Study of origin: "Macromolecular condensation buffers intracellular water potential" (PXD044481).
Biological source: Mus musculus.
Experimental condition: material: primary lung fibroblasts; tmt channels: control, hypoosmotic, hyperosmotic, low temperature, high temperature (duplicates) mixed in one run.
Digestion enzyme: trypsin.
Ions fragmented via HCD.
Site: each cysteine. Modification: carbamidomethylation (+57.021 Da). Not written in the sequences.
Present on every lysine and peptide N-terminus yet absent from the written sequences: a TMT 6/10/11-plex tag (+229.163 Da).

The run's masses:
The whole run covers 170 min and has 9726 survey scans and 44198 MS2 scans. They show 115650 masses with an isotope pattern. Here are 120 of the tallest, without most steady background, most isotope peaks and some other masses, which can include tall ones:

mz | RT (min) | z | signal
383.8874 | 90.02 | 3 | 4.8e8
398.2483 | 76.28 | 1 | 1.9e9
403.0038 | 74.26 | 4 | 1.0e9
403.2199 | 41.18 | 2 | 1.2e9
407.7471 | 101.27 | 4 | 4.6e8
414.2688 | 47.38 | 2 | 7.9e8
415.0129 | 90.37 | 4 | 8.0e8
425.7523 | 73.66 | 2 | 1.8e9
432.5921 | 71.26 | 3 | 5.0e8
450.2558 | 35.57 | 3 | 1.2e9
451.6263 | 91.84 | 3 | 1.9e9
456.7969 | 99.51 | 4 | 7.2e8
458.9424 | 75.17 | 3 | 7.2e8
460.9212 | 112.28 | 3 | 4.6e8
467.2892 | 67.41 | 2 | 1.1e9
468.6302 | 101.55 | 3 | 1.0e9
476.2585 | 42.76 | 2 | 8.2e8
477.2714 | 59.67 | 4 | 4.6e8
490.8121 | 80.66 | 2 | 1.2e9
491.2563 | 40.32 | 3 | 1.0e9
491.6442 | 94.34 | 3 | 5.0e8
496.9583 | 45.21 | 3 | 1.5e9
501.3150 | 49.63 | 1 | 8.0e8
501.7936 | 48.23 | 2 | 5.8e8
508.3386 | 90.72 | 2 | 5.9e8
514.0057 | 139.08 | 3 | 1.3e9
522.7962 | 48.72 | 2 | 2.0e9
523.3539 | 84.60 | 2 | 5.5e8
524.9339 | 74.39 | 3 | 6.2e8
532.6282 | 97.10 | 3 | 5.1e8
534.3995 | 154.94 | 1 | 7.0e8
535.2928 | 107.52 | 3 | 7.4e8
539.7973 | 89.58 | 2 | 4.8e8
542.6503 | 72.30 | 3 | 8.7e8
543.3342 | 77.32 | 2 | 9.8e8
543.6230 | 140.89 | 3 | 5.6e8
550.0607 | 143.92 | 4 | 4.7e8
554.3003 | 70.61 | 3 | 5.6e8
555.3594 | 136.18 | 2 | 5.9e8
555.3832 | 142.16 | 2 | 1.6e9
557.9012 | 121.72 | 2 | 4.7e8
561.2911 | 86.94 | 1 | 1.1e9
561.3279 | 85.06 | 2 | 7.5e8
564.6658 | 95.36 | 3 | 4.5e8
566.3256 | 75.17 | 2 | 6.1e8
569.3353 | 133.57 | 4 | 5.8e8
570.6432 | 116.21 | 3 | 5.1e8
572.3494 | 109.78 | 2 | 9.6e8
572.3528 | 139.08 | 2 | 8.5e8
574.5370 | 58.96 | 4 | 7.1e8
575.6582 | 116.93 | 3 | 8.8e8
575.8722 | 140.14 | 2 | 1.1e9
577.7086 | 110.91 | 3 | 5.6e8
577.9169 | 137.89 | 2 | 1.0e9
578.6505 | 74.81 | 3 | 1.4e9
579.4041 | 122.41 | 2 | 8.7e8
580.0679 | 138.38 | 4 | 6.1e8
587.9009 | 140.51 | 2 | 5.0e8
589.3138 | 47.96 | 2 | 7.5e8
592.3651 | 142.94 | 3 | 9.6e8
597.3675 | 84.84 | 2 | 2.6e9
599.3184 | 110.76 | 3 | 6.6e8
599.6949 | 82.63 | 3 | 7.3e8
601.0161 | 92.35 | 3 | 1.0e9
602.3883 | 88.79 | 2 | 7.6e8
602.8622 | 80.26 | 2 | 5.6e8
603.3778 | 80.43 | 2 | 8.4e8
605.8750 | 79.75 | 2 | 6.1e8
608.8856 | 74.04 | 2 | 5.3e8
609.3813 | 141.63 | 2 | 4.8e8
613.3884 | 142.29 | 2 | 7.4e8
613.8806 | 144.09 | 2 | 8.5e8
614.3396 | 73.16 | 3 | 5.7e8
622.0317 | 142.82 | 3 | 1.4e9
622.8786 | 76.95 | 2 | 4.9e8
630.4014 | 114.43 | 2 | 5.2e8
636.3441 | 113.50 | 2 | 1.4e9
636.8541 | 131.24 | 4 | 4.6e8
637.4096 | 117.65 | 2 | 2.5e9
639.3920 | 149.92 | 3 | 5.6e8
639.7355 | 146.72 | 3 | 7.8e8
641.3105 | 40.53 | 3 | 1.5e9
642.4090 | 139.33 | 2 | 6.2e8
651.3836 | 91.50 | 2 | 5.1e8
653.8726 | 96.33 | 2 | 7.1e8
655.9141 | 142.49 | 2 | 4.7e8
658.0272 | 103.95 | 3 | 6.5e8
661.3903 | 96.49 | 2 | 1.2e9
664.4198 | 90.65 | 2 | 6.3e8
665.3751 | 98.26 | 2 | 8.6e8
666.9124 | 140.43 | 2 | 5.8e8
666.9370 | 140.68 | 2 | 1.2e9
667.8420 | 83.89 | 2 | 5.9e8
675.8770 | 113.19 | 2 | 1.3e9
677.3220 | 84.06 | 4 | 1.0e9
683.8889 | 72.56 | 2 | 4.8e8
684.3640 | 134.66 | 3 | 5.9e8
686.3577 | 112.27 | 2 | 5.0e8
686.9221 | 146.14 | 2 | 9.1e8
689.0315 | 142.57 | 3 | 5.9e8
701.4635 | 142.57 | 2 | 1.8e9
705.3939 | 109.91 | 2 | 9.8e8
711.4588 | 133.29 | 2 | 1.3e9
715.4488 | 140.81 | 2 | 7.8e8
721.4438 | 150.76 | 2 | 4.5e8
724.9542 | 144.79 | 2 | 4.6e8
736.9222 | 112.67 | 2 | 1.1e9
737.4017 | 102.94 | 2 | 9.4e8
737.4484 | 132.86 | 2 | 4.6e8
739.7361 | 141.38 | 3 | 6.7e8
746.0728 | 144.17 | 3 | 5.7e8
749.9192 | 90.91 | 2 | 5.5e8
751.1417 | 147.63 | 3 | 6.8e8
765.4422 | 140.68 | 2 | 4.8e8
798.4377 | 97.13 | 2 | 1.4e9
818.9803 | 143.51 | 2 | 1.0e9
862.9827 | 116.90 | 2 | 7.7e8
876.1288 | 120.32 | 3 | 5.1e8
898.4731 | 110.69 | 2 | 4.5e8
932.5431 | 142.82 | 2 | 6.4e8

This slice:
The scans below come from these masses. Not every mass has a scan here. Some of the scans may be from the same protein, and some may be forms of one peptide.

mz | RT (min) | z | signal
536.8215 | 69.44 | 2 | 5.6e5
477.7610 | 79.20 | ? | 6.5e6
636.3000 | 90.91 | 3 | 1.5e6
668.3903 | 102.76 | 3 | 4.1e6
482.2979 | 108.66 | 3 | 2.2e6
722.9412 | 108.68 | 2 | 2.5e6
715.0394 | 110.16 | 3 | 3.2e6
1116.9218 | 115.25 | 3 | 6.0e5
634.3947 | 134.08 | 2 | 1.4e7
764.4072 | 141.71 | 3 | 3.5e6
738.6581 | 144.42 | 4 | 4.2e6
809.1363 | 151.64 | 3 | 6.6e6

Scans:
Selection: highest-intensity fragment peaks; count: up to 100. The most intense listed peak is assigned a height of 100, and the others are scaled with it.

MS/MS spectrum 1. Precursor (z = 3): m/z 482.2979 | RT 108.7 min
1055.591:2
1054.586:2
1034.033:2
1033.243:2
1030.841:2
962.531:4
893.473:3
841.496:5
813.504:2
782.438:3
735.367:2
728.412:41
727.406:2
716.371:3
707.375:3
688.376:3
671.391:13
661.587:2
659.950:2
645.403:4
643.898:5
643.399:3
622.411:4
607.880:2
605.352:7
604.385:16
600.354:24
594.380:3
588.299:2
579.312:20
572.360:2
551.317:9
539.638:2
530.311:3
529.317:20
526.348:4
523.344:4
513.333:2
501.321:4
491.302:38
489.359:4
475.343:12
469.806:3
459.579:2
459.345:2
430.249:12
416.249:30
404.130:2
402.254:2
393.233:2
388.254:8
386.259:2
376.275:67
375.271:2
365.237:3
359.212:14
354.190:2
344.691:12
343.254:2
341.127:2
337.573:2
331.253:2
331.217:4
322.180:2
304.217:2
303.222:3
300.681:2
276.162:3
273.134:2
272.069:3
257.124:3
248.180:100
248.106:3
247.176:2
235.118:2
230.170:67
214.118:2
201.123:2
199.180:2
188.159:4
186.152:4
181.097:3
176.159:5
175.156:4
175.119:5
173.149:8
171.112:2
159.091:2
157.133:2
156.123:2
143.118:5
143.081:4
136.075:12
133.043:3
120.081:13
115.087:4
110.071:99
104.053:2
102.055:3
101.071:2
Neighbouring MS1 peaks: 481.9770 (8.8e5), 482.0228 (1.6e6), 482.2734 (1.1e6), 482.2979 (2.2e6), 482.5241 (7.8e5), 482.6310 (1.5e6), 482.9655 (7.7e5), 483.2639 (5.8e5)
Ions assigned: 376.275 -> y1, 491.302 -> y2, 604.385 -> y3, 359.212 -> b1, 430.249 -> b2, 529.317 -> b3, 600.354 -> b4, 671.391 -> b5, 728.412 -> b6, 841.496 -> b7, 331.217 -> a1, 402.254 -> a2, 501.321 -> a3, 572.360 -> a4, 643.399 -> a5, 813.504 -> a7, 102.055 -> imm E, 230.170 -> cleaved tag
Candidate sequences:
1) EAVAAGLLDK, probability 99%
Source protein: Microtubule-actin cross-linking factor 1, isoforms 1/2/3/4 (Macf1, Q9QXZ0)

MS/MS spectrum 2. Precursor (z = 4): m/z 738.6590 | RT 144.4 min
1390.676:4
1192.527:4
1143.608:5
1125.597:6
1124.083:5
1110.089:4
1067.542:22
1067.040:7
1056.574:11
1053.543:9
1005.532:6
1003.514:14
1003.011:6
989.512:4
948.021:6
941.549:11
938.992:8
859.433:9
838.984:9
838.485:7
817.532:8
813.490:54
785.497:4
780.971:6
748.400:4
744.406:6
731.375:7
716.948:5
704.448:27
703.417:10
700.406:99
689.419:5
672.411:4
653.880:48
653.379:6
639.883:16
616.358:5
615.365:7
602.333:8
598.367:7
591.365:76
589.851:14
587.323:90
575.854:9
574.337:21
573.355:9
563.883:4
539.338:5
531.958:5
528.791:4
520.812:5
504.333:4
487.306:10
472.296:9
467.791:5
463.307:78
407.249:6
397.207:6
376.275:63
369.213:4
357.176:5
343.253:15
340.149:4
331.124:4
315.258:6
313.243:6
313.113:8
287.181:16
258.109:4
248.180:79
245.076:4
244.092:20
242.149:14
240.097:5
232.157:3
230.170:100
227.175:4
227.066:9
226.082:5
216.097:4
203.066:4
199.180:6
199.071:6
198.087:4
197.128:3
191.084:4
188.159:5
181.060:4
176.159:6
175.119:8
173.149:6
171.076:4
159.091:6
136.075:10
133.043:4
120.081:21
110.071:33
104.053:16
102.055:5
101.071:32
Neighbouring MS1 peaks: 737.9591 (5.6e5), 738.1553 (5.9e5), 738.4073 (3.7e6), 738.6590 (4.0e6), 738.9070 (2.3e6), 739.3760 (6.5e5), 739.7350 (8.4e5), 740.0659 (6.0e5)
Ions assigned: 376.275 -> y1, 463.307 -> y2, 232.157 -> y2++, 591.365 -> y3, 704.448 -> y4, 817.532 -> y5, 780.971 -> y9++, 838.485 -> y10++, 1125.597 -> y15++, 343.253 -> b1, 472.296 -> b2, 587.323 -> b3, 700.406 -> b4, 813.490 -> b5, 941.549 -> b6, 1056.574 -> b7, 1143.608 -> b8, 1003.011 -> b13++, 1067.040 -> b14++, 573.355 -> y3-H2O, 574.337 -> y3-NH3, 287.181 -> y3-H2O++, 315.258 -> a1, 672.411 -> a4, 785.497 -> a5, 198.087 -> int(QS-H2O), 199.180 -> int(LL-CO), 203.066 -> int(DS), 216.097 -> int(QS), 227.066 -> int(ED-H2O), 227.175 -> int(LL), 240.097 -> int(EQ-H2O), 242.149 -> int(LQ), 244.092 -> int(QD), 245.076 -> int(ED), 258.109 -> int(EQ), 313.113 -> int(QDS-H2O), 331.124 -> int(QDS), 357.176 -> int(LQD), 487.306 -> int(EK), 602.333 -> int(DEK), 615.365 -> int(KEQ), 731.375 -> int(DEKE), 744.406 -> int(EKEQ), 101.071 -> imm Q, 102.055 -> imm E, 104.053 -> imm M, 230.170 -> cleaved tag, 838.984 -> y10++ iso1, 1003.514 -> b13++ iso1, 1067.542 -> b14++ iso1
Candidate sequences:
1) LEDLLQDSMDEKEQLIQSK with an M+2 precursor, probability 98%
Source protein: Microtubule-actin cross-linking factor 1, isoforms 1/2/3/4 (Macf1, Q9QXZ0)

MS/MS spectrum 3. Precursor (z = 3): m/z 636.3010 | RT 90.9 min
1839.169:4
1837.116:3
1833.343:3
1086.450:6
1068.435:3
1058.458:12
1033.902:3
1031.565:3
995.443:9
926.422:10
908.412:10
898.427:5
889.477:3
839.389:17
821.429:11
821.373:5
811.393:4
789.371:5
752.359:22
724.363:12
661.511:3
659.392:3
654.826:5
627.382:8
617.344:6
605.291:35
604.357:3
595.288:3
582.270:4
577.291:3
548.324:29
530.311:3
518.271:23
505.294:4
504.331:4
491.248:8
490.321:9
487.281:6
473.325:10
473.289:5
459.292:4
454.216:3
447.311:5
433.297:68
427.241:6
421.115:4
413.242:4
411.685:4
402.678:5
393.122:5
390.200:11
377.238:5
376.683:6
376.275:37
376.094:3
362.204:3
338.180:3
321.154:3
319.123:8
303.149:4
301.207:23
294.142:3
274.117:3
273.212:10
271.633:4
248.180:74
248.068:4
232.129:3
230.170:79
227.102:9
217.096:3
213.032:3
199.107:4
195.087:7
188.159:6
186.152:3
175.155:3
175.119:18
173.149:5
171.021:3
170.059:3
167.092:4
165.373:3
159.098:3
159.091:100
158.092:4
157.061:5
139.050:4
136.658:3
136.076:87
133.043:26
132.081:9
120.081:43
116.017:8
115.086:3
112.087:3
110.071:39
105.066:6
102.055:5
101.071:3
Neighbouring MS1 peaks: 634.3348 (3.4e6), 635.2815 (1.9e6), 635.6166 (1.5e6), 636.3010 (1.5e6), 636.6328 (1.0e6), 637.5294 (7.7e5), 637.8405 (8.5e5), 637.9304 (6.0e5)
Ions assigned: 376.275 -> y1, 433.297 -> y2, 548.324 -> y3, 821.429 -> y5, 390.200 -> b1, 491.248 -> b2, 605.291 -> b3, 752.359 -> b4, 839.389 -> b5, 926.422 -> b6, 1086.450 -> b7, 530.311 -> y3-H2O, 617.344 -> y4-H2O, 821.373 -> b5-H2O, 908.412 -> b6-H2O, 1068.435 -> b7-H2O, 362.204 -> a1, 577.291 -> a3, 724.363 -> a4, 811.393 -> a5, 898.427 -> a6, 1058.458 -> a7, 120.081 -> imm F, 133.043 -> imm C(cam), 159.091 -> imm W, 230.170 -> cleaved tag
Candidate sequences:
1) CTNFSSCWSDGK, probability 99%
Source protein: Microtubule-actin cross-linking factor 1, isoforms 1/2/3/4 (Macf1, Q9QXZ0)

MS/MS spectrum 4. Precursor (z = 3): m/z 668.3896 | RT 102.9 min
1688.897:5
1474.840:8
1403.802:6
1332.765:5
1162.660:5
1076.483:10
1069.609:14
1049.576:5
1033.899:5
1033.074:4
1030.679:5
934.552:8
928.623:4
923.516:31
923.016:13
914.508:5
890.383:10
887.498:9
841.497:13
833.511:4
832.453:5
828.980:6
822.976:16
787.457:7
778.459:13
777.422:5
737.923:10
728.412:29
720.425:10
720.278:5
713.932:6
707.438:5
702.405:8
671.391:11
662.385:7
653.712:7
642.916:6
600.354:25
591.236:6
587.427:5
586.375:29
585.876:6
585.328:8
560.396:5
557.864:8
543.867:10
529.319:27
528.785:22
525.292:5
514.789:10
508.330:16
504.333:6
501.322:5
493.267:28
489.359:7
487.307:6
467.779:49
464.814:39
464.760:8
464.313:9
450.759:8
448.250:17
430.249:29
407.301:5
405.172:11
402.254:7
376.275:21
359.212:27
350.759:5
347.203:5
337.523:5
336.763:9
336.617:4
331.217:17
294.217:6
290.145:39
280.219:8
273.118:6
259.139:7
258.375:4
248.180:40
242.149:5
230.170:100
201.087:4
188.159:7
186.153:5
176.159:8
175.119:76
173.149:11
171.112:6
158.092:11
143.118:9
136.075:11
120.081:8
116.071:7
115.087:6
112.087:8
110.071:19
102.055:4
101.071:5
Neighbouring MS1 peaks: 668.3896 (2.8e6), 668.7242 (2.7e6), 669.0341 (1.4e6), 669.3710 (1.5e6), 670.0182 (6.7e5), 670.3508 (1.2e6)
Relative to scan 1, this peptide measures about 558.28 Da heavier. The peaks in common include scan 1's b1, b2, b3, b4, b5, b6 and b7. Moved by the same mass: scan 1's y1 to 934.552 (y6 here), y2 to 1049.576 (y7 here), y3 to 1162.660 (y8 here).
Ions assigned: 175.119 -> y1, 347.203 -> y3, 448.250 -> y4, 934.552 -> y6, 467.779 -> y6++, 1049.576 -> y7, 525.292 -> y7++, 1162.660 -> y8, 1332.765 -> y10, 1403.802 -> y11, 702.405 -> y11++, 1474.840 -> y12, 737.923 -> y12++, 787.457 -> y13++, 822.976 -> y14++, 359.212 -> b1, 430.249 -> b2, 529.319 -> b3, 600.354 -> b4, 671.391 -> b5, 728.412 -> b6, 841.497 -> b7, 1069.609 -> b9, 713.932 -> b10++, 778.459 -> b11++, 828.980 -> b12++, 158.092 -> y1-NH3, 259.139 -> y2-NH3, 331.217 -> a1, 402.254 -> a2, 501.322 -> a3, 662.385 -> prec-H2O+++, 242.149 -> int(AVA), 586.375 -> int(LDK), 102.055 -> imm E, 112.087 -> imm R-NH3, 230.170 -> cleaved tag
Candidate sequences:
1) EAVAAGLLDKETATR, probability 99%
Source protein: Microtubule-actin cross-linking factor 1, isoforms 1/2/3/4 (Macf1, Q9QXZ0)

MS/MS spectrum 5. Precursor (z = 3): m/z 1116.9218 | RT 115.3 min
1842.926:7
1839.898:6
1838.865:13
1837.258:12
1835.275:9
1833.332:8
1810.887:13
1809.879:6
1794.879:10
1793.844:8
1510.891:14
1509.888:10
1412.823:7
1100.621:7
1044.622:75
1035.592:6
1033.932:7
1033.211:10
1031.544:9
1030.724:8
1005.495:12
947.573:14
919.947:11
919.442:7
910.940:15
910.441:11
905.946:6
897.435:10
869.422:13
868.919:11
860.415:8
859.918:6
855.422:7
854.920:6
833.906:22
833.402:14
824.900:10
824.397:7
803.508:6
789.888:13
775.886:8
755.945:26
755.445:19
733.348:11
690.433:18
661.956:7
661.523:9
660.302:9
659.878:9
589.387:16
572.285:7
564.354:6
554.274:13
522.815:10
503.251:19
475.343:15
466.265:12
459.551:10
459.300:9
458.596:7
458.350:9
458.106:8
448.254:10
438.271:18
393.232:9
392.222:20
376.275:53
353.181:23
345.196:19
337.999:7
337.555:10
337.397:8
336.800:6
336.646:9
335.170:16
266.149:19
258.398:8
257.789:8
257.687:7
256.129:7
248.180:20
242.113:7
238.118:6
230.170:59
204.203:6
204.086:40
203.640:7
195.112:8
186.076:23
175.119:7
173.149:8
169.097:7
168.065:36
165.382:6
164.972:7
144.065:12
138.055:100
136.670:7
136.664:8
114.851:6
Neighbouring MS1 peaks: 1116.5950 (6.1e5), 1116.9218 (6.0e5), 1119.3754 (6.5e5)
Ions assigned: 376.275 -> y1, 475.343 -> y2, 589.387 -> y3, 690.433 -> y4, 803.508 -> y5, 947.573 -> y7, 1044.622 -> y8, 522.815 -> y8++, 1412.823 -> y12, 1509.888 -> y13, 755.445 -> y13++, 345.196 -> b1, 1005.495 -> b7, 503.251 -> b7++, 733.348 -> b13++, 789.888 -> b14++, 833.402 -> b15++, 868.919 -> b16++, 919.442 -> b17++, 824.397 -> b15-H2O++, 824.900 -> b15-NH3++, 859.918 -> b16-H2O++, 860.415 -> b16-NH3++, 910.441 -> b17-H2O++, 910.940 -> b17-NH3++, 238.118 -> int(PAS-H2O), 242.113 -> int(PGS), 256.129 -> int(PAS), 266.149 -> int(PPA), 353.181 -> int(PPAS), 466.265 -> int(PPASL), 230.170 -> cleaved tag, 755.945 -> y13++ iso1, 833.906 -> b15++ iso1, 869.422 -> b16++ iso1, 919.947 -> b17++ iso1, 1510.891 -> y13 iso1
Candidate sequences:
1) DQGFRGDGGSTTGLSATPPASLPGSLTNVK with an M+2 precursor, probability 99%
Source protein: Serine/threonine-protein kinase B-raf (Braf, P28028)

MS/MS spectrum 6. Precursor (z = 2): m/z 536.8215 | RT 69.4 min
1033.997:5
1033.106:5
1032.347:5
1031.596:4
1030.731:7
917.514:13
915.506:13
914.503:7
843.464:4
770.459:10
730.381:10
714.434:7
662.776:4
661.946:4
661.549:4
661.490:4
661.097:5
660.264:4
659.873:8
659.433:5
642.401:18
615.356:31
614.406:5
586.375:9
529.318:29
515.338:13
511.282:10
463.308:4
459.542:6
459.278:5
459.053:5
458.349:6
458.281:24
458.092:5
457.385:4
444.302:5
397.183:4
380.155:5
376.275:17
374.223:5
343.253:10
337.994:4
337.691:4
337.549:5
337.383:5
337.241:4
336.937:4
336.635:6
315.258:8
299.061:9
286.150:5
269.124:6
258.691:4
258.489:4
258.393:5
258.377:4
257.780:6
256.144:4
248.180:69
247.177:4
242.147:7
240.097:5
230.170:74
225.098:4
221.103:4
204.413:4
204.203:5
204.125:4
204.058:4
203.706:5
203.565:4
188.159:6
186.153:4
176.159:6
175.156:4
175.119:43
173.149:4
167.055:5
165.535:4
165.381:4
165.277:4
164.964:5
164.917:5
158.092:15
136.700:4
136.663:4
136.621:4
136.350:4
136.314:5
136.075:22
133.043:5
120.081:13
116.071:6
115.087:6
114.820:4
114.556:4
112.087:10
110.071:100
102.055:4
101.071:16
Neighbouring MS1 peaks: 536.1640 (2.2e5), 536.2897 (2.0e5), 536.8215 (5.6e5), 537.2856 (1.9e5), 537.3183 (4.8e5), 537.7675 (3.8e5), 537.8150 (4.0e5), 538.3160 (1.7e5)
Ions assigned: 175.119 -> y1, 615.356 -> y5, 730.381 -> y6, 343.253 -> b1, 458.281 -> b2, 529.318 -> b3, 642.401 -> b4, 770.459 -> b5, 158.092 -> y1-NH3, 286.150 -> y2-NH3, 315.258 -> a1, 614.406 -> a4, 101.071 -> imm Q, 112.087 -> imm R-NH3, 230.170 -> cleaved tag
Candidate sequences:
1) LDALQQR, probability 90%
Source protein: Serine/threonine-protein kinase B-raf (Braf, P28028) (or a close relative)

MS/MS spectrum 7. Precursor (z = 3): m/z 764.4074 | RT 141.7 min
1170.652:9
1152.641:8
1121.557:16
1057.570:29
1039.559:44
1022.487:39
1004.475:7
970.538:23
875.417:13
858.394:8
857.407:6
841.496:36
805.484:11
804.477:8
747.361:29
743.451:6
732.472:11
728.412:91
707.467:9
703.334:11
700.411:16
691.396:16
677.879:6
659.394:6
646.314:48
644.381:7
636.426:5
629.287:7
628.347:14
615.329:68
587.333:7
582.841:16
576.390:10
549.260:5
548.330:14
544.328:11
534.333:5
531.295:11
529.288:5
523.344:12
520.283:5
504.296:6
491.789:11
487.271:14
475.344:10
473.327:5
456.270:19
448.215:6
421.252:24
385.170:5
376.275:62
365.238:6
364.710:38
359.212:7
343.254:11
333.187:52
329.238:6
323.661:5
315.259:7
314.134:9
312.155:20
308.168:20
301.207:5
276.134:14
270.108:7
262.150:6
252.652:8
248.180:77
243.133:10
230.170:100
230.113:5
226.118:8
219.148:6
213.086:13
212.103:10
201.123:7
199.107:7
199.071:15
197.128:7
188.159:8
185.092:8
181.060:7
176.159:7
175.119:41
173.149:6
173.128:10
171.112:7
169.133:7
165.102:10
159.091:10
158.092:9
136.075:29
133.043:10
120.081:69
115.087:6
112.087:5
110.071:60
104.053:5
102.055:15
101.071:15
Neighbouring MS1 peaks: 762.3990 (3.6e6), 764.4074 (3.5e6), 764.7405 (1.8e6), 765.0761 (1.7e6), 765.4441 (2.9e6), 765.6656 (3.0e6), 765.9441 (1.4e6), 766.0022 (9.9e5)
Ions assigned: 175.119 -> y1, 262.150 -> y2, 333.187 -> y3, 448.215 -> y4, 549.260 -> y5, 646.314 -> y6, 323.661 -> y6++, 747.361 -> y7, 875.417 -> y8, 1022.487 -> y9, 1121.557 -> y10, 359.212 -> b1, 487.271 -> b2, 615.329 -> b3, 728.412 -> b4, 841.496 -> b5, 970.538 -> b6, 1057.570 -> b7, 1170.652 -> b8, 158.092 -> y1-NH3, 629.287 -> y6-NH3, 857.407 -> y8-H2O, 858.394 -> y8-NH3, 1004.475 -> y9-H2O, 1039.559 -> b7-H2O, 1152.641 -> b8-H2O, 587.333 -> a3, 171.112 -> int(TP-CO), 173.128 -> int(SL-CO), 199.107 -> int(TP), 201.123 -> int(SL), 212.103 -> int(QT-H2O), 230.113 -> int(QT), 243.133 -> int(LE), 276.134 -> int(FQ), 314.134 -> int(PTD), 385.170 -> int(PTDA), 101.071 -> imm Q, 102.055 -> imm E, 112.087 -> imm R-NH3, 120.081 -> imm F, 230.170 -> cleaved tag
Candidate sequences:
1) EQQLLESLVFQTPTDASR, probability 99%
Source protein: Serine/threonine-protein kinase B-raf (Braf, P28028)

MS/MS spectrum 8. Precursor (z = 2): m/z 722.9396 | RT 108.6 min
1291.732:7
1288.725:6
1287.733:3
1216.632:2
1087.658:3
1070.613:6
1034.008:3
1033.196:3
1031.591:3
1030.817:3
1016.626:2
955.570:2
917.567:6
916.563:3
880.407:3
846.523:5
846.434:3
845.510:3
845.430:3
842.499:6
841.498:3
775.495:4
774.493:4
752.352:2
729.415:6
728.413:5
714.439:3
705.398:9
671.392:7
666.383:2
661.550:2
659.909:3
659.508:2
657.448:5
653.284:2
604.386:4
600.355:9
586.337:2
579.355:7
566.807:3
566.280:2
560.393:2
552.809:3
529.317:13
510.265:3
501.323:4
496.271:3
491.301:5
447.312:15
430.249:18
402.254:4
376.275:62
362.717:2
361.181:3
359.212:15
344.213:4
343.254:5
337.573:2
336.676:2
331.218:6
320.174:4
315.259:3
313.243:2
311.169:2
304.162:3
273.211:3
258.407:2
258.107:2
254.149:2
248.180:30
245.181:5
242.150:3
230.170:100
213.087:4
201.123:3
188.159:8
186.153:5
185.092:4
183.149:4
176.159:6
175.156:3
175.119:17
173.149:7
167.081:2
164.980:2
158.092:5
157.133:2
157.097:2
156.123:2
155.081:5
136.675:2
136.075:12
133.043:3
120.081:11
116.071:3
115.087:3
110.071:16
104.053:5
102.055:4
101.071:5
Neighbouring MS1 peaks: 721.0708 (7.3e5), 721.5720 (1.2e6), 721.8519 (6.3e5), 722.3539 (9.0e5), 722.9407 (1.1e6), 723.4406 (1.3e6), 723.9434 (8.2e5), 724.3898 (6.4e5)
The same neutral mass as scan 1, at another charge and at about the same time. Recurring here: that scan's b3, b4, b5, b6, b7, y1, y2 and y3.
Ions assigned: 376.275 -> y1, 491.301 -> y2, 604.386 -> y3, 774.493 -> y5, 916.563 -> y7, 359.212 -> b1, 430.249 -> b2, 529.317 -> b3, 600.355 -> b4, 671.392 -> b5, 728.413 -> b6, 841.498 -> b7, 331.218 -> a1, 402.254 -> a2, 501.323 -> a3, 242.150 -> int(AVA), 102.055 -> imm E, 230.170 -> cleaved tag
Candidate sequences:
1) EAVAAGLLDK, probability 99%
Source protein: Microtubule-actin cross-linking factor 1, isoforms 1/2/3/4 (Macf1, Q9QXZ0)

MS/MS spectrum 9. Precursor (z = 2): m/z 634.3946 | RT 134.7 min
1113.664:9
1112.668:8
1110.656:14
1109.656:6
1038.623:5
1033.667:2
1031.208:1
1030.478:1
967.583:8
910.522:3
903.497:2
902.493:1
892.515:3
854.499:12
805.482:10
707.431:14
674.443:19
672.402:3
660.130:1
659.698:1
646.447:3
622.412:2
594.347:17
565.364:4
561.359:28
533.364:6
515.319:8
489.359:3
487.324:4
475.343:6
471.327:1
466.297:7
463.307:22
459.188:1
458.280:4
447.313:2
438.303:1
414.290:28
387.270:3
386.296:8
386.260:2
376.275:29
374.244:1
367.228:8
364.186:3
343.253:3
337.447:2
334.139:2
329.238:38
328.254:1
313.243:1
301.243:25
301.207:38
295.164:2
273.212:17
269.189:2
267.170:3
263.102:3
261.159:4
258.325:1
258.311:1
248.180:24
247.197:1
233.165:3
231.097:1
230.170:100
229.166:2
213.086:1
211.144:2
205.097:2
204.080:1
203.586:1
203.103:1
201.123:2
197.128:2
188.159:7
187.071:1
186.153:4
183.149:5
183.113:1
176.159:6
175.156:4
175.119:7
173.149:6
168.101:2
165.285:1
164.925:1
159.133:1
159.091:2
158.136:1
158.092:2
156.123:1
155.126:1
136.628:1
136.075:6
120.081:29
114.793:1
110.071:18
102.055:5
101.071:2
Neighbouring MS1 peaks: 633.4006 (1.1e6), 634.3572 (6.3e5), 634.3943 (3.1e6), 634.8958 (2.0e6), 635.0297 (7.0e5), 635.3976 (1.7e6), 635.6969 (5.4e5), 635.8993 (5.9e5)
Ions assigned: 376.275 -> y1, 463.307 -> y2, 594.347 -> y3, 707.431 -> y4, 854.499 -> y5, 967.583 -> y6, 301.207 -> b1, 414.290 -> b2, 561.359 -> b3, 674.443 -> b4, 805.482 -> b5, 892.515 -> b6, 273.212 -> a1, 386.296 -> a2, 533.364 -> a3, 646.447 -> a4, 374.244 -> int(LFL), 120.081 -> imm F, 230.170 -> cleaved tag
Candidate sequences:
1) ALFLMSK, probability 99%
Source protein: Mitogen-activated protein kinase kinase kinase kinase 5 (Map4k5, Q8BPM2)
Apparently also in the isolation window: HVVFGEVTEGLDVLR [z=3] - 175.119 -> y1, 387.270 -> y3, 466.297 -> b2, 565.364 -> b3, 672.402 -> y6, 902.493 -> y8

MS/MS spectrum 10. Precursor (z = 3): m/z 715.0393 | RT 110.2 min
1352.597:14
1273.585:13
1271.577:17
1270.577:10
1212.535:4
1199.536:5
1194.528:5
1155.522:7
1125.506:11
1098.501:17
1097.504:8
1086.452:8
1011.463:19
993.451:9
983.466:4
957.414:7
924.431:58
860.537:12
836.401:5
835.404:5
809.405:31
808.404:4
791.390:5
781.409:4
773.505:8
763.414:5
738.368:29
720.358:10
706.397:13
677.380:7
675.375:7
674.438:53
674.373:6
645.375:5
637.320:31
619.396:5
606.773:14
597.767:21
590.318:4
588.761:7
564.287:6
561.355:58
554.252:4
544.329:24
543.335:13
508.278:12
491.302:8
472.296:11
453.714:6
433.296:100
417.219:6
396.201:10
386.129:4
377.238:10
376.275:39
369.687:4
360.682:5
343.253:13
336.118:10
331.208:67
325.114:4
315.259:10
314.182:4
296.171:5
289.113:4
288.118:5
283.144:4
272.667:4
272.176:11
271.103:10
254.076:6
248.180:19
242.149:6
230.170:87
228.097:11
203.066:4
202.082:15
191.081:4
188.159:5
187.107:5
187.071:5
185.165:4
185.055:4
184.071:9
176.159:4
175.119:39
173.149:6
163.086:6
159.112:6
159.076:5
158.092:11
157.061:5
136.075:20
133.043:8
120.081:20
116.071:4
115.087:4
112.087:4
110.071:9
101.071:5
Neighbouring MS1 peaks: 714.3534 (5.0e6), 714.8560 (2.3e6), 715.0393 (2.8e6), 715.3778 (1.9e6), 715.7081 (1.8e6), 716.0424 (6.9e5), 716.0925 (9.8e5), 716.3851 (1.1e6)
Ions assigned: 376.275 -> y1, 433.296 -> y2, 561.355 -> y3, 674.438 -> y4, 773.505 -> y5, 860.537 -> y6, 377.238 -> b1, 508.278 -> b2, 637.320 -> b3, 738.368 -> b4, 809.405 -> b5, 924.431 -> b6, 1011.463 -> b7, 1125.506 -> b8, 1212.535 -> b9, 544.329 -> y3-NH3, 272.667 -> y3-NH3++, 720.358 -> b4-H2O, 791.390 -> b5-H2O, 993.451 -> b7-H2O, 1194.528 -> b9-H2O, 1352.597 -> b11-H2O, 781.409 -> a5, 983.466 -> a7, 1097.504 -> a8, 159.076 -> int(SA), 159.112 -> int(SV-CO), 184.071 -> int(SN-H2O), 185.055 -> int(DS-H2O), 187.071 -> int(AD), 187.107 -> int(SV), 202.082 -> int(SN), 203.066 -> int(DS), 242.149 -> int(LQ), 271.103 -> int(SNS-H2O), 288.118 -> int(TAD), 289.113 -> int(SNS), 101.071 -> imm Q, 120.081 -> imm F, 230.170 -> cleaved tag
Candidate sequences:
1) FMETADSNSASVLQGK, probability 99%
Source protein: Microtubule-actin cross-linking factor 1, isoforms 1/2/3/4 (Macf1, Q9QXZ0)

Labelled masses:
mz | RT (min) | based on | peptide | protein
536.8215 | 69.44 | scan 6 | LDALQQR | Braf (or a close relative)
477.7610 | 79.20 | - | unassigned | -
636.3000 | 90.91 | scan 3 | CTNFSSCWSDGK | Macf1
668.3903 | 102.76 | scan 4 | EAVAAGLLDKETATR | Macf1
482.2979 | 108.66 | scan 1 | EAVAAGLLDK | Macf1
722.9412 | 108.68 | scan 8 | EAVAAGLLDK | Macf1
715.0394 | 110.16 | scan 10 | FMETADSNSASVLQGK | Macf1
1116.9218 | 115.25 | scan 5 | DQGFRGDGGSTTGLSATPPASLPGSLTNVK with an M+2 precursor | Braf
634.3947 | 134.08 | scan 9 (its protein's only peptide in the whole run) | ALFLMSK | Map4k5 (rests on one peptide)
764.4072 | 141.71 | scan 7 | EQQLLESLVFQTPTDASR | Braf
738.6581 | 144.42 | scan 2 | LEDLLQDSMDEKEQLIQSK with an M+2 precursor | Macf1
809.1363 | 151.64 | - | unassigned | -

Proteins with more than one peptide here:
- Scans 1, 2, 3, 4, 8 and 10: 5 peptides of Microtubule-actin cross-linking factor 1, isoforms 1/2/3/4 (Macf1, Q9QXZ0). These scans cover residues 216-227, 824-842, 2376-2390 and 4141-4156 of its 7354 residues.
- Scans 5, 6 and 7: 3 peptides of Serine/threonine-protein kinase B-raf (Braf, P28028). These scans cover residues 106-130 and 368-397 of its 751 residues. 1 of the peptides could also come from a close relative.